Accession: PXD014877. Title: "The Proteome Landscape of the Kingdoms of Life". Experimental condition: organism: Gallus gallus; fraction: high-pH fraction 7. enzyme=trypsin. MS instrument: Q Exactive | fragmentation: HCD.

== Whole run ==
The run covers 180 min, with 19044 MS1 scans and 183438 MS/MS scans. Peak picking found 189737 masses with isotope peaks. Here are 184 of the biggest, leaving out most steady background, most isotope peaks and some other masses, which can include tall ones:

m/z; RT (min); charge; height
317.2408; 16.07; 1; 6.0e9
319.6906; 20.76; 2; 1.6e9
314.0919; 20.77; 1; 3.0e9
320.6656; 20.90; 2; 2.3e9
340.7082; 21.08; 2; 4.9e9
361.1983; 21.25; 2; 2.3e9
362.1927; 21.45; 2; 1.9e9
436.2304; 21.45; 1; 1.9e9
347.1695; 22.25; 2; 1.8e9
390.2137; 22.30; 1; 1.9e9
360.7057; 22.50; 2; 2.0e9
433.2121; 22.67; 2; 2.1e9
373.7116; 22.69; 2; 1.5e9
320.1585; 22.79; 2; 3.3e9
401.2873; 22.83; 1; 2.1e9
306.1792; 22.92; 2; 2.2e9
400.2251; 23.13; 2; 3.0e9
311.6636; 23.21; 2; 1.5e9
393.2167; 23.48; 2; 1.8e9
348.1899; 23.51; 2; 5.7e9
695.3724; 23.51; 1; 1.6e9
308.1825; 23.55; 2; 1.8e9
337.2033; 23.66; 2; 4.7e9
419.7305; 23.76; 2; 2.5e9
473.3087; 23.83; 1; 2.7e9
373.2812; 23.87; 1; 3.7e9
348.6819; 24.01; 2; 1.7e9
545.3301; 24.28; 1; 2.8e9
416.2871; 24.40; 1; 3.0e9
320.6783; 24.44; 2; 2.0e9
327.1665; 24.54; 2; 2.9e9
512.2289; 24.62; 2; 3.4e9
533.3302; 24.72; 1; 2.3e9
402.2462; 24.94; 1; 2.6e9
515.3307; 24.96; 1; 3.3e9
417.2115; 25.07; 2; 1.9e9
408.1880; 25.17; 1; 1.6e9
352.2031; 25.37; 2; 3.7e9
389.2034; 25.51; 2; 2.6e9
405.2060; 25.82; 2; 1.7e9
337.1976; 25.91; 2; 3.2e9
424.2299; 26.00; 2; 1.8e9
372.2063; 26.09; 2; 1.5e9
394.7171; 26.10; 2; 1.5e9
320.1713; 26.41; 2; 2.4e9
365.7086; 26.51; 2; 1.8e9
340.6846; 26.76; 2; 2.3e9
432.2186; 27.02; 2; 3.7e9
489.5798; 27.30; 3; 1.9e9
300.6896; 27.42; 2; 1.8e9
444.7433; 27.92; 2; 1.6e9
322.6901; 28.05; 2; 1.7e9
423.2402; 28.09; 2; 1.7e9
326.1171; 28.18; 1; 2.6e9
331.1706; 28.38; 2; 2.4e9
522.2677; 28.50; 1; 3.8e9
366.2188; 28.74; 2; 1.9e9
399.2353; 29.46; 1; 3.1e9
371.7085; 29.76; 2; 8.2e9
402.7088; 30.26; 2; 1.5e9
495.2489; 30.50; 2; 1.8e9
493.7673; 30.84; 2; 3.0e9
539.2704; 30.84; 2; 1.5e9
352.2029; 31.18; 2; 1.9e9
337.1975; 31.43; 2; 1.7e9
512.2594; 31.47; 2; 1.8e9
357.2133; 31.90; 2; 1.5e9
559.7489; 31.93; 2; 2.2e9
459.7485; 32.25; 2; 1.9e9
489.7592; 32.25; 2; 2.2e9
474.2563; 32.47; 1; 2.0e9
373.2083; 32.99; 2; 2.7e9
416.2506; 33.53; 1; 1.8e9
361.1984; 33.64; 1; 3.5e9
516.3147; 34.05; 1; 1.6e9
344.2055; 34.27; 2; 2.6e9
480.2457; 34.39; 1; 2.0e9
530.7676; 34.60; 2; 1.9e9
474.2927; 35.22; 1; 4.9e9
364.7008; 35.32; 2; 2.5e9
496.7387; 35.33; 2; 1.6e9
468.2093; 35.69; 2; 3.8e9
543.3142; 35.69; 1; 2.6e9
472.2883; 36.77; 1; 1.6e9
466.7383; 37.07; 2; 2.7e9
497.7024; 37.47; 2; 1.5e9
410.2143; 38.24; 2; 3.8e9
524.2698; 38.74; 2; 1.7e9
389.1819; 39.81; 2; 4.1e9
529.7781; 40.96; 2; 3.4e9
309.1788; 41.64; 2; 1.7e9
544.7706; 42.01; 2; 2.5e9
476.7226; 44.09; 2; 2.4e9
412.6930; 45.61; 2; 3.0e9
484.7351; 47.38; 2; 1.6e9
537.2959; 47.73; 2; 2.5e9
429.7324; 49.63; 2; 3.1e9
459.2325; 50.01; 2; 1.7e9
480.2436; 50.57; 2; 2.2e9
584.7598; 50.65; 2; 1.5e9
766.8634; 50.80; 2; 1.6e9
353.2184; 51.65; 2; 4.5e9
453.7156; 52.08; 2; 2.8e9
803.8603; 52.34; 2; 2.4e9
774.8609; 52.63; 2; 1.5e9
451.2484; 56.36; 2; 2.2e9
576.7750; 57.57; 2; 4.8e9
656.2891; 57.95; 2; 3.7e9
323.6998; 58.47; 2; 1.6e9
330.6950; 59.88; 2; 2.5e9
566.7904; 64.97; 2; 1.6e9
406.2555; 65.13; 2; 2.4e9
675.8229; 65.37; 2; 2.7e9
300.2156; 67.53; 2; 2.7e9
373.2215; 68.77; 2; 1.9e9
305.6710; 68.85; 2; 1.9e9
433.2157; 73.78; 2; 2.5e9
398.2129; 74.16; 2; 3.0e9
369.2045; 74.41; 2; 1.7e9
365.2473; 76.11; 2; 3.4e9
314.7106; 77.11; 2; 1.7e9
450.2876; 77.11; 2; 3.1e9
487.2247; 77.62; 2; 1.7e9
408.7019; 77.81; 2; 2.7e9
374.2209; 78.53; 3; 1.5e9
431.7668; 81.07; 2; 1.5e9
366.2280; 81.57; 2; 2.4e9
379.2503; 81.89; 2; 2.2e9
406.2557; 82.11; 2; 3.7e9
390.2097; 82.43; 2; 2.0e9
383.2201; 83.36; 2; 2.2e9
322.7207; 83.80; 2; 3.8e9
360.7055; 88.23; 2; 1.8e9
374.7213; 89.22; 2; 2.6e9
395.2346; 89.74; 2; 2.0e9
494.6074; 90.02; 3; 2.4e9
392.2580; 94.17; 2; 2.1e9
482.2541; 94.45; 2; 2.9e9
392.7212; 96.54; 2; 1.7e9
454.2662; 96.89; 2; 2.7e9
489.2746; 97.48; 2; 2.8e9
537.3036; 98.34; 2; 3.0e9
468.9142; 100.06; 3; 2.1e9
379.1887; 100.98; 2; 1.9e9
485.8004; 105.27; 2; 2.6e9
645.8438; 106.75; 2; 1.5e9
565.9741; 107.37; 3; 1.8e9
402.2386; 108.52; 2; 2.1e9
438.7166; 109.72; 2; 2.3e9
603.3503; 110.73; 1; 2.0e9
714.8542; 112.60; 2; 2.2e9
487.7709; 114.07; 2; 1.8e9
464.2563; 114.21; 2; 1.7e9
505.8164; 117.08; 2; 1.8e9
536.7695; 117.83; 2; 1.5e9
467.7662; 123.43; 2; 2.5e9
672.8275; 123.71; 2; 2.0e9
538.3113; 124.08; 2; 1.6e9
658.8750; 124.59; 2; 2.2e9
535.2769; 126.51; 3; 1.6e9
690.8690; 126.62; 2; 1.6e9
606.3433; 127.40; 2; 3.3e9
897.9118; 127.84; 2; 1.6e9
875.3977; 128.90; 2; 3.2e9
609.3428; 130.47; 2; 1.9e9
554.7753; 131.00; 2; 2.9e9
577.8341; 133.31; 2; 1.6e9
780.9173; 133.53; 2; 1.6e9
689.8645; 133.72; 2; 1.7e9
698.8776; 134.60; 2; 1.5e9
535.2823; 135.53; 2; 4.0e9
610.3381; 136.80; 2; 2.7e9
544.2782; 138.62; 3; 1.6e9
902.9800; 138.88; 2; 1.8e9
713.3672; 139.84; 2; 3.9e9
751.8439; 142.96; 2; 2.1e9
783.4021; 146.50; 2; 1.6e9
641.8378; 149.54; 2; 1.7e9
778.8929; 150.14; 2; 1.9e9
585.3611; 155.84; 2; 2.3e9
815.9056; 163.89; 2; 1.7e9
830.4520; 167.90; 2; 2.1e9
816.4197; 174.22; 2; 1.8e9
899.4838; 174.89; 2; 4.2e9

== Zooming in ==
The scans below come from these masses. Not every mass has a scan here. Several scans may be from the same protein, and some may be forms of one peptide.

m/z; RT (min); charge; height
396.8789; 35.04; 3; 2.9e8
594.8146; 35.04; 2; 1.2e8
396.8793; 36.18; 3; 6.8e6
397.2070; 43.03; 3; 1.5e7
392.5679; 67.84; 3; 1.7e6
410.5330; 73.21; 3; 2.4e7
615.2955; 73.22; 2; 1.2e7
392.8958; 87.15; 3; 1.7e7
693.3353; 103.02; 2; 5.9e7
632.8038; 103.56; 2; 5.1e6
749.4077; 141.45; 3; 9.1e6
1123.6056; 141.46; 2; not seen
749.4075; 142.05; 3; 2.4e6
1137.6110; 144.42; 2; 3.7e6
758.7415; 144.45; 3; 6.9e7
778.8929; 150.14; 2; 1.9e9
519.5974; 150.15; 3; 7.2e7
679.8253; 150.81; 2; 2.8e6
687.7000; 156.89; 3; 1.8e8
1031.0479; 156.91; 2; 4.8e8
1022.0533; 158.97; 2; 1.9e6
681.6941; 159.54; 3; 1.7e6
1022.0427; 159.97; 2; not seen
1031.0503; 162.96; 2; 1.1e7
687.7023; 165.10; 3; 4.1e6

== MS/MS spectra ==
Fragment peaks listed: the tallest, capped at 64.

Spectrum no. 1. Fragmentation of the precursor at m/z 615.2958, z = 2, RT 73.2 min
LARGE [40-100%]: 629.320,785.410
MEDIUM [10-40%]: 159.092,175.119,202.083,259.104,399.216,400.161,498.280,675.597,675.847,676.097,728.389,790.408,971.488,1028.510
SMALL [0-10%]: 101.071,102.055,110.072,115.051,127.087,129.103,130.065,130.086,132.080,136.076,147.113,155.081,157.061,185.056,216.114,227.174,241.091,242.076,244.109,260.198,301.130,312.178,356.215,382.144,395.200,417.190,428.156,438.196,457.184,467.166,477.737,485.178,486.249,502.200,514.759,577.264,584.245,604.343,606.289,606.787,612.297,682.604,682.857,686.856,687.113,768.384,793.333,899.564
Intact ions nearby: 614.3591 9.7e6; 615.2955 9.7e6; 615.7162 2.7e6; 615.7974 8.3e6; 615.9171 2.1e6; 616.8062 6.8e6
Assignment: SNGWGVMVSHR (prob. 0.99)
Source protein: Alpha-enolase (ENO1, P51913) (or a close relative)
Fragment assignments: 175.119: y1; 312.178: y2; 498.280: y4; 629.320: y5; 728.389: y6; 785.410: y7; 971.488: y8; 486.249: y8^2; 1028.510: y9; 514.759: y9^2; 202.083: b2; 259.104: b3; 502.200: b5; 612.297: y5-NH3; 768.384: y7-NH3; 477.737: y8-NH3^2; 185.056: b2-NH3; 241.091: b3-H2O; 242.076: b3-NH3; 428.156: b4-NH3; 485.178: b5-NH3; 584.245: b6-NH3; 606.289: p-H2O^2; 606.787: p-NH3^2; 216.114: internal GW-CO; 244.109: internal GW; 301.130: internal GWG; 110.072: H immonium; 159.092: W immonium

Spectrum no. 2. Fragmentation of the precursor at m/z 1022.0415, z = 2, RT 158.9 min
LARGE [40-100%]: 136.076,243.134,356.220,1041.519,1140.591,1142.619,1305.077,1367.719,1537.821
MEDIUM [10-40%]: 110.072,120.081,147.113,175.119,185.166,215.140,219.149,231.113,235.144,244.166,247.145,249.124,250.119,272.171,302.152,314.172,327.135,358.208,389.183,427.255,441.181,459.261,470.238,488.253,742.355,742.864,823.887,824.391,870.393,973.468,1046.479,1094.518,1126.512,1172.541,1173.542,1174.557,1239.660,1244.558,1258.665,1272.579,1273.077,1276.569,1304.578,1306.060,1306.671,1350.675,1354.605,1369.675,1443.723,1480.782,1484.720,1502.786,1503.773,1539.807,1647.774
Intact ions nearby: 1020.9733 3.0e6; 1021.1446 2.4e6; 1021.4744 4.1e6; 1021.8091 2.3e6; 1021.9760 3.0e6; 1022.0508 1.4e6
Assignment: FTASVGIQVVGD(-h2o)DLTVTNPK (prob. 0.35) or FTASVGIQVVGDD(-h2o)LTVTNPK (prob. 0.35) or FTASVGIQVVGDDLT(-h2o)VTNPK (prob. 0.20)
Source protein: Alpha-enolase (ENO1, P51913)
Fragment assignments under the best match: 147.113: y1; 244.166: y2; 358.208: y3; 459.261: y4; 1041.519: y10; 1140.591: y11; 1239.660: y12; 1367.719: y13; 1537.821: y15; 249.124: b2; 231.113: b2-H2O; 302.152: b3-H2O; 389.183: b4-H2O; 488.253: b5-H2O; 120.081: F immonium

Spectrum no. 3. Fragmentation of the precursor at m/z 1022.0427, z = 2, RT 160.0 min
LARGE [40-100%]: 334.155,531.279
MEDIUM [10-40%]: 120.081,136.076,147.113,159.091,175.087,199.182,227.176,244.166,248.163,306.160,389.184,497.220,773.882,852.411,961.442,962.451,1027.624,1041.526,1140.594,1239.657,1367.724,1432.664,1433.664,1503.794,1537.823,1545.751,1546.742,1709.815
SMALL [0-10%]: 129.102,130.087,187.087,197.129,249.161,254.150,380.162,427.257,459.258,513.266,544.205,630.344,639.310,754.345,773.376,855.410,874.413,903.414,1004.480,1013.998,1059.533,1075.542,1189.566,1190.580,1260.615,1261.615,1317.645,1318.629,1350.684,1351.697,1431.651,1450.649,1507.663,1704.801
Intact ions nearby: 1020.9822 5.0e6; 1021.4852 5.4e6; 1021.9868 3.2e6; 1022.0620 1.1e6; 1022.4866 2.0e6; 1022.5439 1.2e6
Assignment: FTASVGIQVVGD(-h2o)DLTVTNPK (prob. 0.15) or FTASVGIQVVGDD(-h2o)LTVTNPK (prob. 0.15) or FTASVGIQVVGDDLT(-h2o)VTNPK (prob. 0.10)
Source protein: Alpha-enolase (ENO1, P51913), if the peptide is right
Fragment assignments under the best match: 147.113: y1; 244.166: y2; 459.258: y4; 1041.526: y10; 1140.594: y11; 1239.657: y12; 1367.724: y13; 1537.823: y15; 129.102: y1-H2O; 130.087: y1-NH3; 1350.684: y13-NH3; 389.184: b4-H2O; 120.081: F immonium; 1351.697: y13-NH3+i

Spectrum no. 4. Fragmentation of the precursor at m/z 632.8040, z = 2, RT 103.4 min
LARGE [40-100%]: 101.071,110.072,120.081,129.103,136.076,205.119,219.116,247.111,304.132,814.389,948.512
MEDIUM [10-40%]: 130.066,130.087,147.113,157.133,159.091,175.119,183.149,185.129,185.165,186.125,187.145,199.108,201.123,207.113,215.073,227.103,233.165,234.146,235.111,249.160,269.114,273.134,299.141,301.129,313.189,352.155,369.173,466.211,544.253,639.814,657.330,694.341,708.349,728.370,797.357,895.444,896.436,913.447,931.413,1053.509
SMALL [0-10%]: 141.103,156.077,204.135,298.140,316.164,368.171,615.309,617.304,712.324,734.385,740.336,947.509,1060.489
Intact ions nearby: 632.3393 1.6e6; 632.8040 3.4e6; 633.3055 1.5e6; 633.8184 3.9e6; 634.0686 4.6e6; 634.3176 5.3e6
Assignment: LAQSNGWGVM(ox)VS (prob. 0.70)
Source protein: Alpha-enolase (ENO1, P51913) (or a close relative), if the peptide is right
Fragment assignments: 205.119: y2; 352.155: y3; 185.129: b2; 313.189: b3; 814.389: b8; 913.447: b9; 1060.489: b10; 740.336: b7-NH3; 797.357: b8-NH3; 895.444: b9-H2O; 896.436: b9-NH3; 157.133: a2; 301.129: internal GWG; 304.132: internal GVM(ox); 101.071: Q immonium; 159.091: W immonium

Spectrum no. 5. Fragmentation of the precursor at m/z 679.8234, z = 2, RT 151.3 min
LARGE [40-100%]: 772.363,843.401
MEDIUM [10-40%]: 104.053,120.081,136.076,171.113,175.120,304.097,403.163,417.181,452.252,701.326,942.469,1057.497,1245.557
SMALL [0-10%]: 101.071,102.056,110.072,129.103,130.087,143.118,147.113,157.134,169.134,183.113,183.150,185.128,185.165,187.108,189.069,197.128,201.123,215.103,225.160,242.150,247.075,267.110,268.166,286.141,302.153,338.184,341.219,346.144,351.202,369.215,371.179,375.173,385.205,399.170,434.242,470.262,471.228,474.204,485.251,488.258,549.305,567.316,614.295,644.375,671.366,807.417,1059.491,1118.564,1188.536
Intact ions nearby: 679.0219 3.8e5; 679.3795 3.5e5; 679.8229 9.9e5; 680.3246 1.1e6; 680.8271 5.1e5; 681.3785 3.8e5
Assignment: IGMDVAASEFYR (prob. 0.99)
Source protein: Alpha-enolase (ENO1, P51913) (or a close relative)
Fragment assignments: 175.120: y1; 338.184: y2; 485.251: y3; 614.295: y4; 701.326: y5; 772.363: y6; 843.401: y7; 942.469: y8; 1057.497: y9; 1188.536: y10; 1245.557: y11; 171.113: b2; 302.153: b3; 417.181: b4; 399.170: b4-H2O; 143.118: a2; 187.108: internal DV-CO; 189.069: internal GM; 215.103: internal DV; 242.150: internal VAA; 247.075: internal MD; 286.141: internal DVA; 304.097: internal GMD; 346.144: internal MDV; 403.163: internal GMDV; 102.056: E immonium; 104.053: M immonium; 120.081: F immonium; 136.076: Y immonium

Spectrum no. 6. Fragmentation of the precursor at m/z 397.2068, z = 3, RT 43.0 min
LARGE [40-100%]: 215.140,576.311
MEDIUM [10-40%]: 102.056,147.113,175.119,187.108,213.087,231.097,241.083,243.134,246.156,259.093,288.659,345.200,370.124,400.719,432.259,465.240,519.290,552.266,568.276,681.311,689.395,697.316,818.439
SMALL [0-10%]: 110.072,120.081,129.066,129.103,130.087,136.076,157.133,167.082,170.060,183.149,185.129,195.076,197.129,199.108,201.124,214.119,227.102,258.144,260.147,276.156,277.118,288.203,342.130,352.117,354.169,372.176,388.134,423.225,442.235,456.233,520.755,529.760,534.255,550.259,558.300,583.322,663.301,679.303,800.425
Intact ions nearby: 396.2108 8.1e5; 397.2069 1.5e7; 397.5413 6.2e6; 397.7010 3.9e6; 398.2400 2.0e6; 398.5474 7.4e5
Assignment: IEEELGSK(cm)AR (prob. 0.75)
Source protein: Alpha-enolase (ENO1, P51913), if the peptide is right
Fragment assignments: 175.119: y1; 246.156: y2; 432.259: y3; 519.290: y4; 260.147: y4^2; 576.311: y5; 288.659: y5^2; 689.395: y6; 345.200: y6^2; 818.439: y7; 243.134: b2; 372.176: b3; 558.300: y5-H2O; 800.425: y7-H2O; 400.719: y7-H2O^2; 465.240: y8-H2O^2; 529.760: y9-H2O^2; 354.169: b3-H2O; 215.140: a2; 231.097: internal EE-CO; 241.083: internal EE-H2O; 258.144: internal K(cm)A; 259.093: internal EE; 370.124: internal EEE-H2O; 388.134: internal EEE; 102.056: E immonium

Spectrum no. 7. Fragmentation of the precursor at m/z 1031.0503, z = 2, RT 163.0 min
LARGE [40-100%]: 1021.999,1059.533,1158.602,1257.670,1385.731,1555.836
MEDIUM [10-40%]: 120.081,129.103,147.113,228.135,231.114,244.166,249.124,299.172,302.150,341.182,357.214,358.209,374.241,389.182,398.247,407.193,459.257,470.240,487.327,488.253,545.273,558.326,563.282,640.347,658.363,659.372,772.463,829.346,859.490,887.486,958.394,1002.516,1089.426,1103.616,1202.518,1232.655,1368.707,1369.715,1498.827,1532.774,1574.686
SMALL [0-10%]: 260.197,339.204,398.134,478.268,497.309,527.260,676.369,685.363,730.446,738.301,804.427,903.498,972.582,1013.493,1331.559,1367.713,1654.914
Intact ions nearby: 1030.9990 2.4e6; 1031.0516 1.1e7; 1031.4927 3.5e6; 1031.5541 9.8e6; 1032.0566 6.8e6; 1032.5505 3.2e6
Assignment: FTASVGIQVVGDDLTVTNPK (prob. 0.99)
Source protein: Alpha-enolase (ENO1, P51913)
Fragment assignments: 147.113: y1; 244.166: y2; 358.209: y3; 459.257: y4; 558.326: y5; 659.372: y6; 772.463: y7; 887.486: y8; 1002.516: y9; 1059.533: y10; 1158.602: y11; 1257.670: y12; 1385.731: y13; 1498.827: y14; 1555.836: y15; 1654.914: y16; 249.124: b2; 407.193: b4; 563.282: b6; 676.369: b7; 804.427: b8; 903.498: b9; 129.103: y1-H2O; 341.182: y3-NH3; 1367.713: y13-H2O; 1368.707: y13-NH3; 231.114: b2-H2O; 302.150: b3-H2O; 389.182: b4-H2O; 488.253: b5-H2O; 545.273: b6-H2O; 658.363: b7-H2O; 228.135: internal QV; 299.172: internal GIQ; 357.214: internal SVGI; 120.081: F immonium; 1369.715: y13-NH3+i

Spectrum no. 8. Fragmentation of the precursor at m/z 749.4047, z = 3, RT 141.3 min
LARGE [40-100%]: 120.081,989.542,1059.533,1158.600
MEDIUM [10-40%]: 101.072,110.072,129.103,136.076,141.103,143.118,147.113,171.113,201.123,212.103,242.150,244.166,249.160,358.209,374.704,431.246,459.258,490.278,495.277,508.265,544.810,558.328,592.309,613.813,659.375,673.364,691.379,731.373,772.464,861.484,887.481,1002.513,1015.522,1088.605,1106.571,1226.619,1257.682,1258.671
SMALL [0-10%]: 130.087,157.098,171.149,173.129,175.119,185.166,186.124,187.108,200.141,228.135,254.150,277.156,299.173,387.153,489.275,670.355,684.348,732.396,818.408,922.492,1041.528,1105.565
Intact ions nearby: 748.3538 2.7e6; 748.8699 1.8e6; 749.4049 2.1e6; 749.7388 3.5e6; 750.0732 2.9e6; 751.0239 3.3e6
Relative to scan 7, this peptide measures about 185.11 Da heavier. Shared peaks include scan 7's y5, y6, y7, y8, y9, y10, y11 and y12. Moved by the same mass: that scan's b4 to 592.309 (b5 here), b7 to 861.484 (b8 here), b8 to 989.542 (b9 here), b9 to 1088.605 (b10 here).
Assignment: K(cam)FTASVGIQVVGDDLTVTNPK (prob. 0.60) or (cam)-KFTASVGIQVVGDDLTVTNPK (prob. 0.30)
Source protein: Alpha-enolase (ENO1, P51913)
Fragment assignments under the best match: 147.113: y1; 244.166: y2; 358.209: y3; 459.258: y4; 558.328: y5; 659.375: y6; 772.464: y7; 887.481: y8; 1002.513: y9; 1059.533: y10; 1158.600: y11; 1257.682: y12; 592.309: b5; 691.379: b6; 374.704: b7^2; 861.484: b8; 431.246: b8^2; 989.542: b9; 495.277: b9^2; 1088.605: b10; 544.810: b10^2; 129.103: y1-H2O; 130.087: y1-NH3; 1041.528: y10-H2O; 673.364: b6-H2O; 731.373: b7-NH3; 143.118: internal GI-CO; 157.098: internal VG; 171.113: internal GI; 173.129: internal TV-CO; 187.108: internal SV; 200.141: internal QV-CO; 201.123: internal TV; 212.103: internal NP; 228.135: internal QV; 242.150: internal IQ; 299.173: internal GIQ; 387.153: internal VGDD; 101.072: Q immonium; 120.081: F immonium

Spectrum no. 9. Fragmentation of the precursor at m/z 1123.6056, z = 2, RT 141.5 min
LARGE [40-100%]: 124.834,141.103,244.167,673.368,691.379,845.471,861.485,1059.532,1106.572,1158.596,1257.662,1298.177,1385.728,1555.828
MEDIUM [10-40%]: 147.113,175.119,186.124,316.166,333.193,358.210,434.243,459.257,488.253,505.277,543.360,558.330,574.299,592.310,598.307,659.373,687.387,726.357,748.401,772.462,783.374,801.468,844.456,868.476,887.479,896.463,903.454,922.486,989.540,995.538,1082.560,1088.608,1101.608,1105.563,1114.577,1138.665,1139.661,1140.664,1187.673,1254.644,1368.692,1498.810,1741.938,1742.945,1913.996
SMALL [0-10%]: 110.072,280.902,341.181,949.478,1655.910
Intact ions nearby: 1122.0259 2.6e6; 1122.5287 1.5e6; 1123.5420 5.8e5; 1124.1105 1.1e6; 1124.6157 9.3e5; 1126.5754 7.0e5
Compared with scan 7, this peptide measures about 185.11 Da heavier. Shared peaks include scan 7's y7, y8, y10, y11, y12, y13, y14 and y15. Moved by the same mass: that scan's b2 to 434.243 (b3 here), b4 to 592.310 (b5 here), b6 to 748.401 (b7 here), b7 to 861.485 (b8 here), b8 to 989.540 (b9 here).
Assignment: (cam)-KFTASVGIQVVGDDLTVTNPK (prob. 0.80) or K(cam)FTASVGIQVVGDDLTVTNPK (prob. 0.10)
Source protein: Alpha-enolase (ENO1, P51913)
Fragment assignments under the best match: 147.113: y1; 244.167: y2; 358.210: y3; 459.257: y4; 558.330: y5; 659.373: y6; 772.462: y7; 887.479: y8; 1059.532: y10; 1158.596: y11; 1257.662: y12; 1385.728: y13; 1498.810: y14; 1555.828: y15; 1741.938: y17; 186.124: b1; 333.193: b2; 434.243: b3; 505.277: b4; 592.310: b5; 691.379: b6; 748.401: b7; 861.485: b8; 989.540: b9; 1088.608: b10; 1187.673: b11; 341.181: y3-NH3; 1368.692: y13-NH3; 316.166: b2-NH3; 488.253: b4-NH3; 574.299: b5-H2O; 673.368: b6-H2O; 844.456: b8-NH3; 1742.945: y17+i

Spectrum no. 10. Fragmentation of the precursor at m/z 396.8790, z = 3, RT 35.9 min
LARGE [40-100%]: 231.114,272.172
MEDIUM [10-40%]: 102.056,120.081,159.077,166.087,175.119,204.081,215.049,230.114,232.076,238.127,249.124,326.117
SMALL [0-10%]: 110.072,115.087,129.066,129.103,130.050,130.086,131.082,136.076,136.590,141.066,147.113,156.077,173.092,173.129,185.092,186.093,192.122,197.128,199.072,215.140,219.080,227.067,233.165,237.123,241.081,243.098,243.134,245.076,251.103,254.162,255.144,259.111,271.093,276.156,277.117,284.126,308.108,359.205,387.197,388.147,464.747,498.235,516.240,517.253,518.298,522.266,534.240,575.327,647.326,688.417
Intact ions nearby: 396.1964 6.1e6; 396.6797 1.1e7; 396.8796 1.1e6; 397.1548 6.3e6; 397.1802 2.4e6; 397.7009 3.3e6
Assignment: IEEELGSK(cam)AR (prob. 0.40)
Source protein: Alpha-enolase (ENO1, P51913), if the peptide is right
Fragment assignments: 175.119: y1; 518.298: y4; 575.327: y5; 688.417: y6; 243.134: b2; 464.747: y8-H2O^2; 215.140: a2; 102.056: E immonium

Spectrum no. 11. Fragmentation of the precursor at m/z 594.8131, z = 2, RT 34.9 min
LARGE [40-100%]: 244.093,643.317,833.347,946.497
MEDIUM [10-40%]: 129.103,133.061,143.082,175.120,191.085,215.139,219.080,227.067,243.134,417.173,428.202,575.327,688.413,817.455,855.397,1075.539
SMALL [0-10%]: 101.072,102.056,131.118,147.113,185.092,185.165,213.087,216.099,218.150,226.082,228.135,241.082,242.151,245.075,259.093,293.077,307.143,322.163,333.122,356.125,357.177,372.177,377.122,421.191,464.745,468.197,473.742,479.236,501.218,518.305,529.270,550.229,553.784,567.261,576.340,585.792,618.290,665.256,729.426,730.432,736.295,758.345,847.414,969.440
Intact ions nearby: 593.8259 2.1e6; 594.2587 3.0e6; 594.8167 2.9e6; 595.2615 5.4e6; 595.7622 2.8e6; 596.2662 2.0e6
Assignment: IEEELGSK(cam)AR (prob. 0.70)
Source protein: Alpha-enolase (ENO1, P51913), if the peptide is right
Fragment assignments: 175.120: y1; 518.305: y4; 575.327: y5; 688.413: y6; 817.455: y7; 946.497: y8; 1075.539: y9; 243.134: b2; 372.177: b3; 501.218: b4; 758.345: b7; 464.745: y8-H2O^2; 529.270: y9-H2O^2; 215.139: a2; 102.056: E immonium

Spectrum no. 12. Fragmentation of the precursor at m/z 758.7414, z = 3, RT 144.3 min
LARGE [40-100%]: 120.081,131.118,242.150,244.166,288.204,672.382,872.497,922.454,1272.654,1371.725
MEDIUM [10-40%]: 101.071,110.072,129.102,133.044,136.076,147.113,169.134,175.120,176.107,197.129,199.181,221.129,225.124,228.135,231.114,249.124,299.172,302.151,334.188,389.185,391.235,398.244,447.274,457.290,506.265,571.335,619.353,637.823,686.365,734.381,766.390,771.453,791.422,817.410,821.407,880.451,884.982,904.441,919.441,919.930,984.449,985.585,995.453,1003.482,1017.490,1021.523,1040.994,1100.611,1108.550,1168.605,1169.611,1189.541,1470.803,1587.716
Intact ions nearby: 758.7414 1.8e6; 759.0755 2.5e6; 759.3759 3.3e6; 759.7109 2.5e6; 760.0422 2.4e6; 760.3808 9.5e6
Relative to scan 7, the neutral mass is about 213.12 Da heavier. Recurring here: scan 7's b2. Moved by the same mass: that scan's y2 to 457.290 (y3 here), y3 to 571.335 (y4 here), y4 to 672.382 (y5 here), y5 to 771.453 (y6 here), y6 to 872.497 (y7 here).
Assignment: FTASVGIQVVGDDLTVTNPK(cam)R (prob. 0.75)
Source protein: Alpha-enolase (ENO1, P51913), if the peptide is right
Fragment assignments: 175.120: y1; 457.290: y3; 571.335: y4; 672.382: y5; 771.453: y6; 872.497: y7; 985.585: y8; 1100.611: y9; 1272.654: y11; 1371.725: y12; 686.365: y12^2; 1470.803: y13; 884.982: y16^2; 249.124: b2; 506.265: b5; 791.422: y14-NH3^2; 231.114: b2-H2O; 302.151: b3-H2O; 389.185: b4-H2O; 221.129: a2; 299.172: internal GIQ; 398.244: internal VGIQ; 101.071: Q immonium; 120.081: F immonium

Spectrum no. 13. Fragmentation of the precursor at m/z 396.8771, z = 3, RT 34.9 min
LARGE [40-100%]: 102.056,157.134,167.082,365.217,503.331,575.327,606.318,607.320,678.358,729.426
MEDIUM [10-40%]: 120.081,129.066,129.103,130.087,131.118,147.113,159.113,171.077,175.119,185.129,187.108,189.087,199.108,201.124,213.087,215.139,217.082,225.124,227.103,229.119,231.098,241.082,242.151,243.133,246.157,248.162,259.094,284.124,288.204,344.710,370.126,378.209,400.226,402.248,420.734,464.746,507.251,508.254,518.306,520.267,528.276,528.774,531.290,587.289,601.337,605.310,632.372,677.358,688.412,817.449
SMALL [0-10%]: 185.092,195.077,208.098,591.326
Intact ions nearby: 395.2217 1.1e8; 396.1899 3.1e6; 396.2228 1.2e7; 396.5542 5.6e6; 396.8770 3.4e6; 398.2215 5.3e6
Assignment: IEEELGSK(cam)AR (prob. 0.75)
Source protein: Alpha-enolase (ENO1, P51913), if the peptide is right
Fragment assignments: 175.119: y1; 246.157: y2; 518.306: y4; 575.327: y5; 688.412: y6; 344.710: y6^2; 817.449: y7; 243.133: b2; 400.226: y7-H2O^2; 464.746: y8-H2O^2; 225.124: b2-H2O; 215.139: a2; 102.056: E immonium

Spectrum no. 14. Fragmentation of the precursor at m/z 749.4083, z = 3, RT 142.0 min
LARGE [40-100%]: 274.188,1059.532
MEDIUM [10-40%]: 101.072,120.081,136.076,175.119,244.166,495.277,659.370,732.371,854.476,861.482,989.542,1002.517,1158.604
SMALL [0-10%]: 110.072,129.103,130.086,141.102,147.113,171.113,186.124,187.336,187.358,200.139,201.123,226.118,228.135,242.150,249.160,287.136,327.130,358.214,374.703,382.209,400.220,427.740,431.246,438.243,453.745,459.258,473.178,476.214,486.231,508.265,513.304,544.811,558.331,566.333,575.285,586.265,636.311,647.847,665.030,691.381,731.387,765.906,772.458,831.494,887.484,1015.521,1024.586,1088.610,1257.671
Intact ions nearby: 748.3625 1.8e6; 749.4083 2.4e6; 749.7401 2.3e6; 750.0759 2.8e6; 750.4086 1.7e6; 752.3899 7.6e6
Relative to scan 7, this peptide measures about 185.12 Da heavier. Shared peaks include scan 7's y5, y6, y7, y8, y9, y10, y11 and y12. Moved by the same mass: that scan's b7 to 861.482 (b8 here), b8 to 989.542 (b9 here), b9 to 1088.610 (b10 here).
Assignment: K(cam)FTASVGIQVVGDDLTVTNPK (prob. 0.70) or (cam)-KFTASVGIQVVGDDLTVTNPK (prob. 0.15)
Source protein: Alpha-enolase (ENO1, P51913)
Fragment assignments under the best match: 147.113: y1; 244.166: y2; 358.214: y3; 459.258: y4; 558.331: y5; 659.370: y6; 772.458: y7; 887.484: y8; 1002.517: y9; 1059.532: y10; 1158.604: y11; 1257.671: y12; 691.381: b6; 374.703: b7^2; 861.482: b8; 431.246: b8^2; 989.542: b9; 495.277: b9^2; 1088.610: b10; 544.811: b10^2; 129.103: y1-H2O; 130.086: y1-NH3; 575.285: b5-NH3; 101.072: Q immonium; 120.081: F immonium

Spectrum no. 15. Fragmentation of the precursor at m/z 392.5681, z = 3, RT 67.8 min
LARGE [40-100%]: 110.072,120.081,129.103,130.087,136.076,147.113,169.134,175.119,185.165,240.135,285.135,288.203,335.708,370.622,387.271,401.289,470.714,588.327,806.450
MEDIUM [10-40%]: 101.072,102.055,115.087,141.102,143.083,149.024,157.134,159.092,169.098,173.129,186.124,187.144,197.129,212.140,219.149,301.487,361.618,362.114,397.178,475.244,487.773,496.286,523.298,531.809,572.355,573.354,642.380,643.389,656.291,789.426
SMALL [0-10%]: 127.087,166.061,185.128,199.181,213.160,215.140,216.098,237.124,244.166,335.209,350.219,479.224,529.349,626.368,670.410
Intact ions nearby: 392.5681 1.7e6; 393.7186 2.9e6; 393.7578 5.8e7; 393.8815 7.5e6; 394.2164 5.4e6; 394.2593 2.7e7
Assignment: LAK(cam)YNQLLR (prob. 0.45) or LAK(cam)YNQILR (prob. 0.45)
Source protein: Alpha-enolase (ENO1, P51913) (or a close relative)
Fragment assignments under the best match: 175.119: y1; 288.203: y2; 401.289: y3; 529.349: y4; 643.389: y5; 806.450: y6; 496.286: y7^2; 531.809: y8^2; 185.128: b2; 626.368: y5-NH3; 789.426: y6-NH3; 487.773: y7-NH3^2; 523.298: y8-NH3^2; 157.134: a2; 101.072: Q immonium; 136.076: Y immonium

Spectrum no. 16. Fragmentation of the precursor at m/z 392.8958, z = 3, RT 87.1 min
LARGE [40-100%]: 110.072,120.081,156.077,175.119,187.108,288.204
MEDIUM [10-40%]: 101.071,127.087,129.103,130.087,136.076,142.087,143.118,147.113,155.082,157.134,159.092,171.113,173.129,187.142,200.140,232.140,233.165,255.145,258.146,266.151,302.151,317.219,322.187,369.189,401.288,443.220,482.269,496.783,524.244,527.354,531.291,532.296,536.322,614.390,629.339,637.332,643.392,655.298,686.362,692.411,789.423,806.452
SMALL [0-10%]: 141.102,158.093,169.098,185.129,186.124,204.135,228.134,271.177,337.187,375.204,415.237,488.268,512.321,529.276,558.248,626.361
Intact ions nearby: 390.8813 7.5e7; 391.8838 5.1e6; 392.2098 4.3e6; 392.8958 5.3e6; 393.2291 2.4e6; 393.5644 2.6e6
Assignment: LAK(cm)YNQLLR (prob. 0.35) or LAK(cm)YNQILR (prob. 0.35)
Source protein: Alpha-enolase (ENO1, P51913) (or a close relative), if the peptide is right
Fragment assignments under the best match: 175.119: y1; 288.204: y2; 401.288: y3; 643.392: y5; 806.452: y6; 496.783: y7^2; 532.296: y8^2; 185.129: b2; 158.093: y1-NH3; 271.177: y2-NH3; 512.321: y4-NH3; 626.361: y5-NH3; 789.423: y6-NH3; 488.268: y7-NH3^2; 157.134: a2; 101.071: Q immonium; 136.076: Y immonium

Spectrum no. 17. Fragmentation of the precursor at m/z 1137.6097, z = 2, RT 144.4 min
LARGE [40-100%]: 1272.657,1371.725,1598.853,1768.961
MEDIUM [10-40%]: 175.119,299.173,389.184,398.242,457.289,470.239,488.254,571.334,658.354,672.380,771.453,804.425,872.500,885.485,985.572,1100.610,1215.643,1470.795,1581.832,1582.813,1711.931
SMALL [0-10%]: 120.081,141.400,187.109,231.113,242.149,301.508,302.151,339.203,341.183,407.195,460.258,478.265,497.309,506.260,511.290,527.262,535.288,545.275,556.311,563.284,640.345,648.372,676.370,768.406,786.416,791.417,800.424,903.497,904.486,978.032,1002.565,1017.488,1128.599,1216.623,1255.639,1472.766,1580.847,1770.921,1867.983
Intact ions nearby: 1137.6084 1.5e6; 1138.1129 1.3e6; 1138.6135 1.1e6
Compared with scan 7, this peptide measures about 213.12 Da heavier. Recurring here: scan 7's b4, b6, b7, b8 and b9. Moved by the same mass: that scan's y2 to 457.289 (y3 here), y3 to 571.334 (y4 here), y4 to 672.380 (y5 here), y5 to 771.453 (y6 here), y6 to 872.500 (y7 here).
Assignment: FTASVGIQVVGDDLTVTNPK(cam)R (prob. 0.75)
Source protein: Alpha-enolase (ENO1, P51913), if the peptide is right
Fragment assignments: 175.119: y1; 457.289: y3; 571.334: y4; 672.380: y5; 771.453: y6; 872.500: y7; 985.572: y8; 1100.610: y9; 1215.643: y10; 1272.657: y11; 1371.725: y12; 1470.795: y13; 1598.853: y14; 1711.931: y15; 1768.961: y16; 978.032: y18^2; 407.195: b4; 506.260: b5; 563.284: b6; 676.370: b7; 804.425: b8; 903.497: b9; 1002.565: b10; 1255.639: y11-NH3; 1580.847: y14-H2O; 1581.832: y14-NH3; 791.417: y14-NH3^2; 231.113: b2-H2O; 302.151: b3-H2O; 389.184: b4-H2O; 488.254: b5-H2O; 545.275: b6-H2O; 658.354: b7-H2O; 786.416: b8-H2O; 885.485: b9-H2O; 478.265: a5; 535.288: a6; 648.372: a7; 1128.599: p-H2O^2; 187.109: internal SV; 242.149: internal IQ; 299.173: internal GIQ; 398.242: internal VGIQ; 120.081: F immonium

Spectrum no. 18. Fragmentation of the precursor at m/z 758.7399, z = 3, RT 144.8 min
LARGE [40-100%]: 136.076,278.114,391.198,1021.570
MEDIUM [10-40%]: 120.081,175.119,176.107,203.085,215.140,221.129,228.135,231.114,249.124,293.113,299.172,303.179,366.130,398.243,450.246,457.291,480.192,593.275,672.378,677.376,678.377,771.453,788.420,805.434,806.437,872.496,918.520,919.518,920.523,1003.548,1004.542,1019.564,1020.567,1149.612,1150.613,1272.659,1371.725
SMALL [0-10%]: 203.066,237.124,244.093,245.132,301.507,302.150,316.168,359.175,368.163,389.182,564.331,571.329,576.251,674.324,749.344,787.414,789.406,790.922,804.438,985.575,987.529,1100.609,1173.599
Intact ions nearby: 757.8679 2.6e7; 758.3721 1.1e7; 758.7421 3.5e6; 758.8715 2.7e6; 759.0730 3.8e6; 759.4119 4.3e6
Relative to scan 7, this peptide measures about 213.11 Da heavier. Shared peaks include that scan's b2 and b8. Shifted by that mass: that scan's y3 to 571.329 (y4 here), y4 to 672.378 (y5 here), y5 to 771.453 (y6 here), y6 to 872.496 (y7 here), y7 to 985.575 (y8 here).
Assignment: FTASVGIQVVGDDLTVTNPK(cam)R (prob. 0.75)
Source protein: Alpha-enolase (ENO1, P51913), if the peptide is right
Fragment assignments: 175.119: y1; 457.291: y3; 571.329: y4; 672.378: y5; 771.453: y6; 872.496: y7; 985.575: y8; 1100.609: y9; 1272.659: y11; 1371.725: y12; 249.124: b2; 804.438: b8; 790.922: y14-H2O^2; 1004.542: y19-H2O^2; 231.114: b2-H2O; 302.150: b3-H2O; 389.182: b4-H2O; 221.129: a2; 299.172: internal GIQ; 398.243: internal VGIQ; 120.081: F immonium

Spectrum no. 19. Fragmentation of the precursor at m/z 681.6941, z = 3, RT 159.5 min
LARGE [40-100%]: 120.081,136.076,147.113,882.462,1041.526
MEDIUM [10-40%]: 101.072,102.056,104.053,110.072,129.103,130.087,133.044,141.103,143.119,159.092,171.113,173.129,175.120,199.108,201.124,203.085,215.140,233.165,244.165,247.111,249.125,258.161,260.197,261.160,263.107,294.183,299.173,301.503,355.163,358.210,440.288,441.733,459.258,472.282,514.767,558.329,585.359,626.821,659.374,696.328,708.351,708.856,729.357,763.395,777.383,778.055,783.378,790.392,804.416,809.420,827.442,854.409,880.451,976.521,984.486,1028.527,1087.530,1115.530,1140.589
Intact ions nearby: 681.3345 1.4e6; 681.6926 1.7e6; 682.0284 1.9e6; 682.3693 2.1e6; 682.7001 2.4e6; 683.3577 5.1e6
Assignment: FTASVGIQVVGD(-h2o)DLTVTNPK (prob. 0.45) or FTASVGIQVVGDD(-h2o)LTVTNPK (prob. 0.45)
Source protein: Alpha-enolase (ENO1, P51913)
Fragment assignments under the best match: 147.113: y1; 244.165: y2; 358.210: y3; 459.258: y4; 558.329: y5; 659.374: y6; 1041.526: y10; 1140.589: y11; 249.125: b2; 129.103: y1-H2O; 130.087: y1-NH3; 299.173: internal GIQ; 440.288: internal IQVV; 101.072: Q immonium; 120.081: F immonium

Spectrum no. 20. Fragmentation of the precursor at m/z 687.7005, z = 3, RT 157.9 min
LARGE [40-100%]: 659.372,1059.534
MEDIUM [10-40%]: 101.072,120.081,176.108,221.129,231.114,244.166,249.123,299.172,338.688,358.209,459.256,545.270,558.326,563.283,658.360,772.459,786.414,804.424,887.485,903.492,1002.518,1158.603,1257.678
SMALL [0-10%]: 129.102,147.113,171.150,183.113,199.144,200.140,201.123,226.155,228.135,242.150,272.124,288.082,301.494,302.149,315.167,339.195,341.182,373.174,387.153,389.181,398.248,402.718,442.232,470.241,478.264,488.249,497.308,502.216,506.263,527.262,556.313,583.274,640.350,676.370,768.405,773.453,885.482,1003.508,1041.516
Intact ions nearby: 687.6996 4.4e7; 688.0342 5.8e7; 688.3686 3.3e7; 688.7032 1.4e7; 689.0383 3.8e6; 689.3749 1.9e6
Same neutral mass as scan 7, at another charge, but 5 min earlier. Recurring here: scan 7's y5, y6, y7, y8, y9, y10, y11 and y12.
Assignment: FTASVGIQVVGDDLTVTNPK (prob. 0.99)
Source protein: Alpha-enolase (ENO1, P51913)
Fragment assignments: 147.113: y1; 244.166: y2; 358.209: y3; 459.256: y4; 558.326: y5; 659.372: y6; 772.459: y7; 887.485: y8; 1002.518: y9; 1059.534: y10; 1158.603: y11; 1257.678: y12; 249.123: b2; 506.263: b5; 563.283: b6; 676.370: b7; 804.424: b8; 903.492: b9; 129.102: y1-H2O; 226.155: y2-H2O; 341.182: y3-NH3; 442.232: y4-NH3; 1041.516: y10-H2O; 231.114: b2-H2O; 302.149: b3-H2O; 389.181: b4-H2O; 488.249: b5-H2O; 545.270: b6-H2O; 658.360: b7-H2O; 786.414: b8-H2O; 885.482: b9-H2O; 221.129: a2; 478.264: a5; 171.150: internal VV-CO; 183.113: internal TV-H2O; 199.144: internal VV; 200.140: internal QV-CO; 201.123: internal TV; 228.135: internal QV; 242.150: internal IQ; 272.124: internal VGD; 288.082: internal GDD; 299.172: internal GIQ; 315.167: internal VTN; 387.153: internal VGDD; 101.072: Q immonium; 120.081: F immonium

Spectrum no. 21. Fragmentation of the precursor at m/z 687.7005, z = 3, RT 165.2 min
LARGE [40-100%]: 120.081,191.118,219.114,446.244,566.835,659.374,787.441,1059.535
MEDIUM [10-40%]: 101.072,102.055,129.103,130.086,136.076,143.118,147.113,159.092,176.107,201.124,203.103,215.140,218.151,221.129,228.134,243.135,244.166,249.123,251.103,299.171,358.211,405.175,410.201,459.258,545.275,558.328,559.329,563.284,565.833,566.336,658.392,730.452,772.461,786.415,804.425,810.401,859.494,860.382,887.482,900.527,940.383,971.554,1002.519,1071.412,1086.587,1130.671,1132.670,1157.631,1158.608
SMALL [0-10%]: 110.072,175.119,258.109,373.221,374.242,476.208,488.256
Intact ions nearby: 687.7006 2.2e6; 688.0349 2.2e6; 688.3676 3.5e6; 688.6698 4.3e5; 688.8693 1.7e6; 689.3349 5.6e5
The same precursor as scan 20, but 7 min later. The peaks in common include scan 20's y4, y5, y6, y7, y8, y9, y10 and y11.
Assignment: FTASVGIQVVGDDLTVTNPK (prob. 0.99)
Source protein: Alpha-enolase (ENO1, P51913)
Fragment assignments: 147.113: y1; 244.166: y2; 358.211: y3; 459.258: y4; 558.328: y5; 659.374: y6; 772.461: y7; 887.482: y8; 1002.519: y9; 1059.535: y10; 1158.608: y11; 249.123: b2; 563.284: b6; 804.425: b8; 129.103: y1-H2O; 130.086: y1-NH3; 488.256: b5-H2O; 545.275: b6-H2O; 786.415: b8-H2O; 221.129: a2; 299.171: internal GIQ; 101.072: Q immonium; 120.081: F immonium

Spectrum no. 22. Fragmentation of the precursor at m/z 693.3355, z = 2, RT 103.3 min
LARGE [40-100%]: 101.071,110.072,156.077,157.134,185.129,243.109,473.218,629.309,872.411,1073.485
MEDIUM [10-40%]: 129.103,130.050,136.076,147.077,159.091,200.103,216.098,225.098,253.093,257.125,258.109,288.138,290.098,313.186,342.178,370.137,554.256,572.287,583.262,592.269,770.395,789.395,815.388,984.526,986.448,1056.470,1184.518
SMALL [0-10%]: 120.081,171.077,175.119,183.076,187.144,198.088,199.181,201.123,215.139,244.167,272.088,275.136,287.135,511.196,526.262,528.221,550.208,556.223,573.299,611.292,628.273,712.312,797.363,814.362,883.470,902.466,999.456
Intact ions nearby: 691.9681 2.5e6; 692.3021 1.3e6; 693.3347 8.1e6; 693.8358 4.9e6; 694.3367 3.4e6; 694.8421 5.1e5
Assignment: LAQSNGWGVMVSH (prob. 0.99)
Source protein: Alpha-enolase (ENO1, P51913) (or a close relative)
Fragment assignments: 156.077: y1; 243.109: y2; 342.178: y3; 473.218: y4; 572.287: y5; 629.309: y6; 815.388: y7; 872.411: y8; 986.448: y9; 1073.485: y10; 185.129: b2; 313.186: b3; 225.098: y2-H2O; 611.292: y6-H2O; 1184.518: y11-NH3; 592.269: y11-H2O^2; 554.256: b6-NH3; 797.363: b8-NH3; 157.134: a2; 198.088: internal QS-H2O; 200.103: internal AQ; 216.098: internal QS; 287.135: internal AQS; 288.138: internal GVM; 101.071: Q immonium; 110.072: H immonium; 159.091: W immonium

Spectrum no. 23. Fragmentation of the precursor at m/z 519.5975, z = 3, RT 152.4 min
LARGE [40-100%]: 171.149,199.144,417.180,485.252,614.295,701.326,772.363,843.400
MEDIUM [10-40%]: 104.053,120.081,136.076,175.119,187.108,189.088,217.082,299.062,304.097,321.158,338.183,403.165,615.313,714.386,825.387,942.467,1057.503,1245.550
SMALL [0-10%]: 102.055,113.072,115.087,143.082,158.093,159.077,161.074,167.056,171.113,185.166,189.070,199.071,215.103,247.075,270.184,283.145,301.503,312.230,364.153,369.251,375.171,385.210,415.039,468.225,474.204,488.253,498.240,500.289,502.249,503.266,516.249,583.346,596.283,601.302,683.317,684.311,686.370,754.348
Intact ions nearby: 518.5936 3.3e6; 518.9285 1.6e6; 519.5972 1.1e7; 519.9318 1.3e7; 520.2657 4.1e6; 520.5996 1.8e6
Against scan 5, this peptide measures about 198.14 Da heavier. Shared peaks include that scan's y3, y4, y5, y6, y7, y8, y9 and y11. Moved by the same mass: that scan's b2 to 369.251 (b4 here), b3 to 500.289 (b5 here), b4 to 615.313 (b6 here).
Assignment: VVIGMDVAASEFYR (prob. 0.99)
Source protein: Alpha-enolase (ENO1, P51913) (or a close relative)
Fragment assignments: 175.119: y1; 338.183: y2; 485.252: y3; 614.295: y4; 701.326: y5; 772.363: y6; 843.400: y7; 942.467: y8; 1057.503: y9; 1245.550: y11; 199.144: b2; 312.230: b3; 369.251: b4; 500.289: b5; 615.313: b6; 714.386: b7; 158.093: y1-NH3; 321.158: y2-NH3; 468.225: y3-NH3; 596.283: y4-H2O; 683.317: y5-H2O; 754.348: y6-H2O; 825.387: y7-H2O; 171.149: a2; 115.087: internal AA-CO; 143.082: internal AA; 159.077: internal AS; 161.074: internal GM-CO; 171.113: internal IG; 187.108: internal DV-CO; 189.070: internal GM; 189.088: internal SE-CO; 199.071: internal SE-H2O; 215.103: internal DV; 217.082: internal SE; 247.075: internal MD; 270.184: internal VIG; 304.097: internal GMD; 364.153: internal SEF; 403.165: internal GMDV; 417.180: internal IGMD; 102.055: E immonium; 104.053: M immonium; 120.081: F immonium; 136.076: Y immonium

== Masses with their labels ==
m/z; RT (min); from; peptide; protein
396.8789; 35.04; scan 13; IEEELGSK(cam)AR (uncertain); ENO1, if the peptide is right
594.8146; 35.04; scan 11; IEEELGSK(cam)AR (uncertain); ENO1, if the peptide is right
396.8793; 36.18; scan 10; IEEELGSK(cam)AR (only a guess); ENO1, if the peptide is right
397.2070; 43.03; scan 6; IEEELGSK(cm)AR (uncertain); ENO1, if the peptide is right
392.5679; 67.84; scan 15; LAK(cam)YNQLLR (I or L uncertain); ENO1 (or a close relative)
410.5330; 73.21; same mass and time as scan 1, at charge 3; SNGWGVMVSHR; ENO1 (or a close relative)
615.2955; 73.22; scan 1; SNGWGVMVSHR; ENO1 (or a close relative)
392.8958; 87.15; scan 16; LAK(cm)YNQLLR (only a guess); ENO1 (or a close relative), if the peptide is right
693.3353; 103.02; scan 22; LAQSNGWGVMVSH; ENO1 (or a close relative)
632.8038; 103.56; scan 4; LAQSNGWGVM(ox)VS (uncertain); ENO1 (or a close relative), if the peptide is right
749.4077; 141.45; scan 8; K(cam)FTASVGIQVVGDDLTVTNPK (site uncertain); ENO1
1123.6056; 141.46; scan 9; (cam)-KFTASVGIQVVGDDLTVTNPK (site uncertain); ENO1
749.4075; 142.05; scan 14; K(cam)FTASVGIQVVGDDLTVTNPK (site uncertain); ENO1
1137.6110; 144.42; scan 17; FTASVGIQVVGDDLTVTNPK(cam)R (uncertain); ENO1, if the peptide is right
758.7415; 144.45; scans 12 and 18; FTASVGIQVVGDDLTVTNPK(cam)R (uncertain); ENO1, if the peptide is right
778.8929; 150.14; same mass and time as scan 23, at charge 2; VVIGMDVAASEFYR; ENO1 (or a close relative)
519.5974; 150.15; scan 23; VVIGMDVAASEFYR; ENO1 (or a close relative)
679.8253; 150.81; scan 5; IGMDVAASEFYR; ENO1 (or a close relative)
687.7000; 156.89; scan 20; FTASVGIQVVGDDLTVTNPK; ENO1
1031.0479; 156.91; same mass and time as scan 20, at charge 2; FTASVGIQVVGDDLTVTNPK; ENO1
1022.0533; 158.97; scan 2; FTASVGIQVVGD(-h2o)DLTVTNPK (site uncertain); ENO1
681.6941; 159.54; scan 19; FTASVGIQVVGD(-h2o)DLTVTNPK (site uncertain); ENO1
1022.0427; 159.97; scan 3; FTASVGIQVVGD(-h2o)DLTVTNPK (only a guess); ENO1, if the peptide is right
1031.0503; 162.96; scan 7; FTASVGIQVVGDDLTVTNPK; ENO1
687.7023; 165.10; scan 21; FTASVGIQVVGDDLTVTNPK; ENO1

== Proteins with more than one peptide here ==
- Scans 1, 2, 5, 7, 8, 9, 14, 15, 19, 20, 21, 22 and 23: 7 peptides of Alpha-enolase (ENO1, P51913). These scans cover residues 240-253, 306-326, 359-372 and 404-412 of its 434 residues. 5 of the peptides could also come from a close relative. Scans 3, 4, 6, 10, 11, 12, 13, 16, 17 and 18 may belong here too.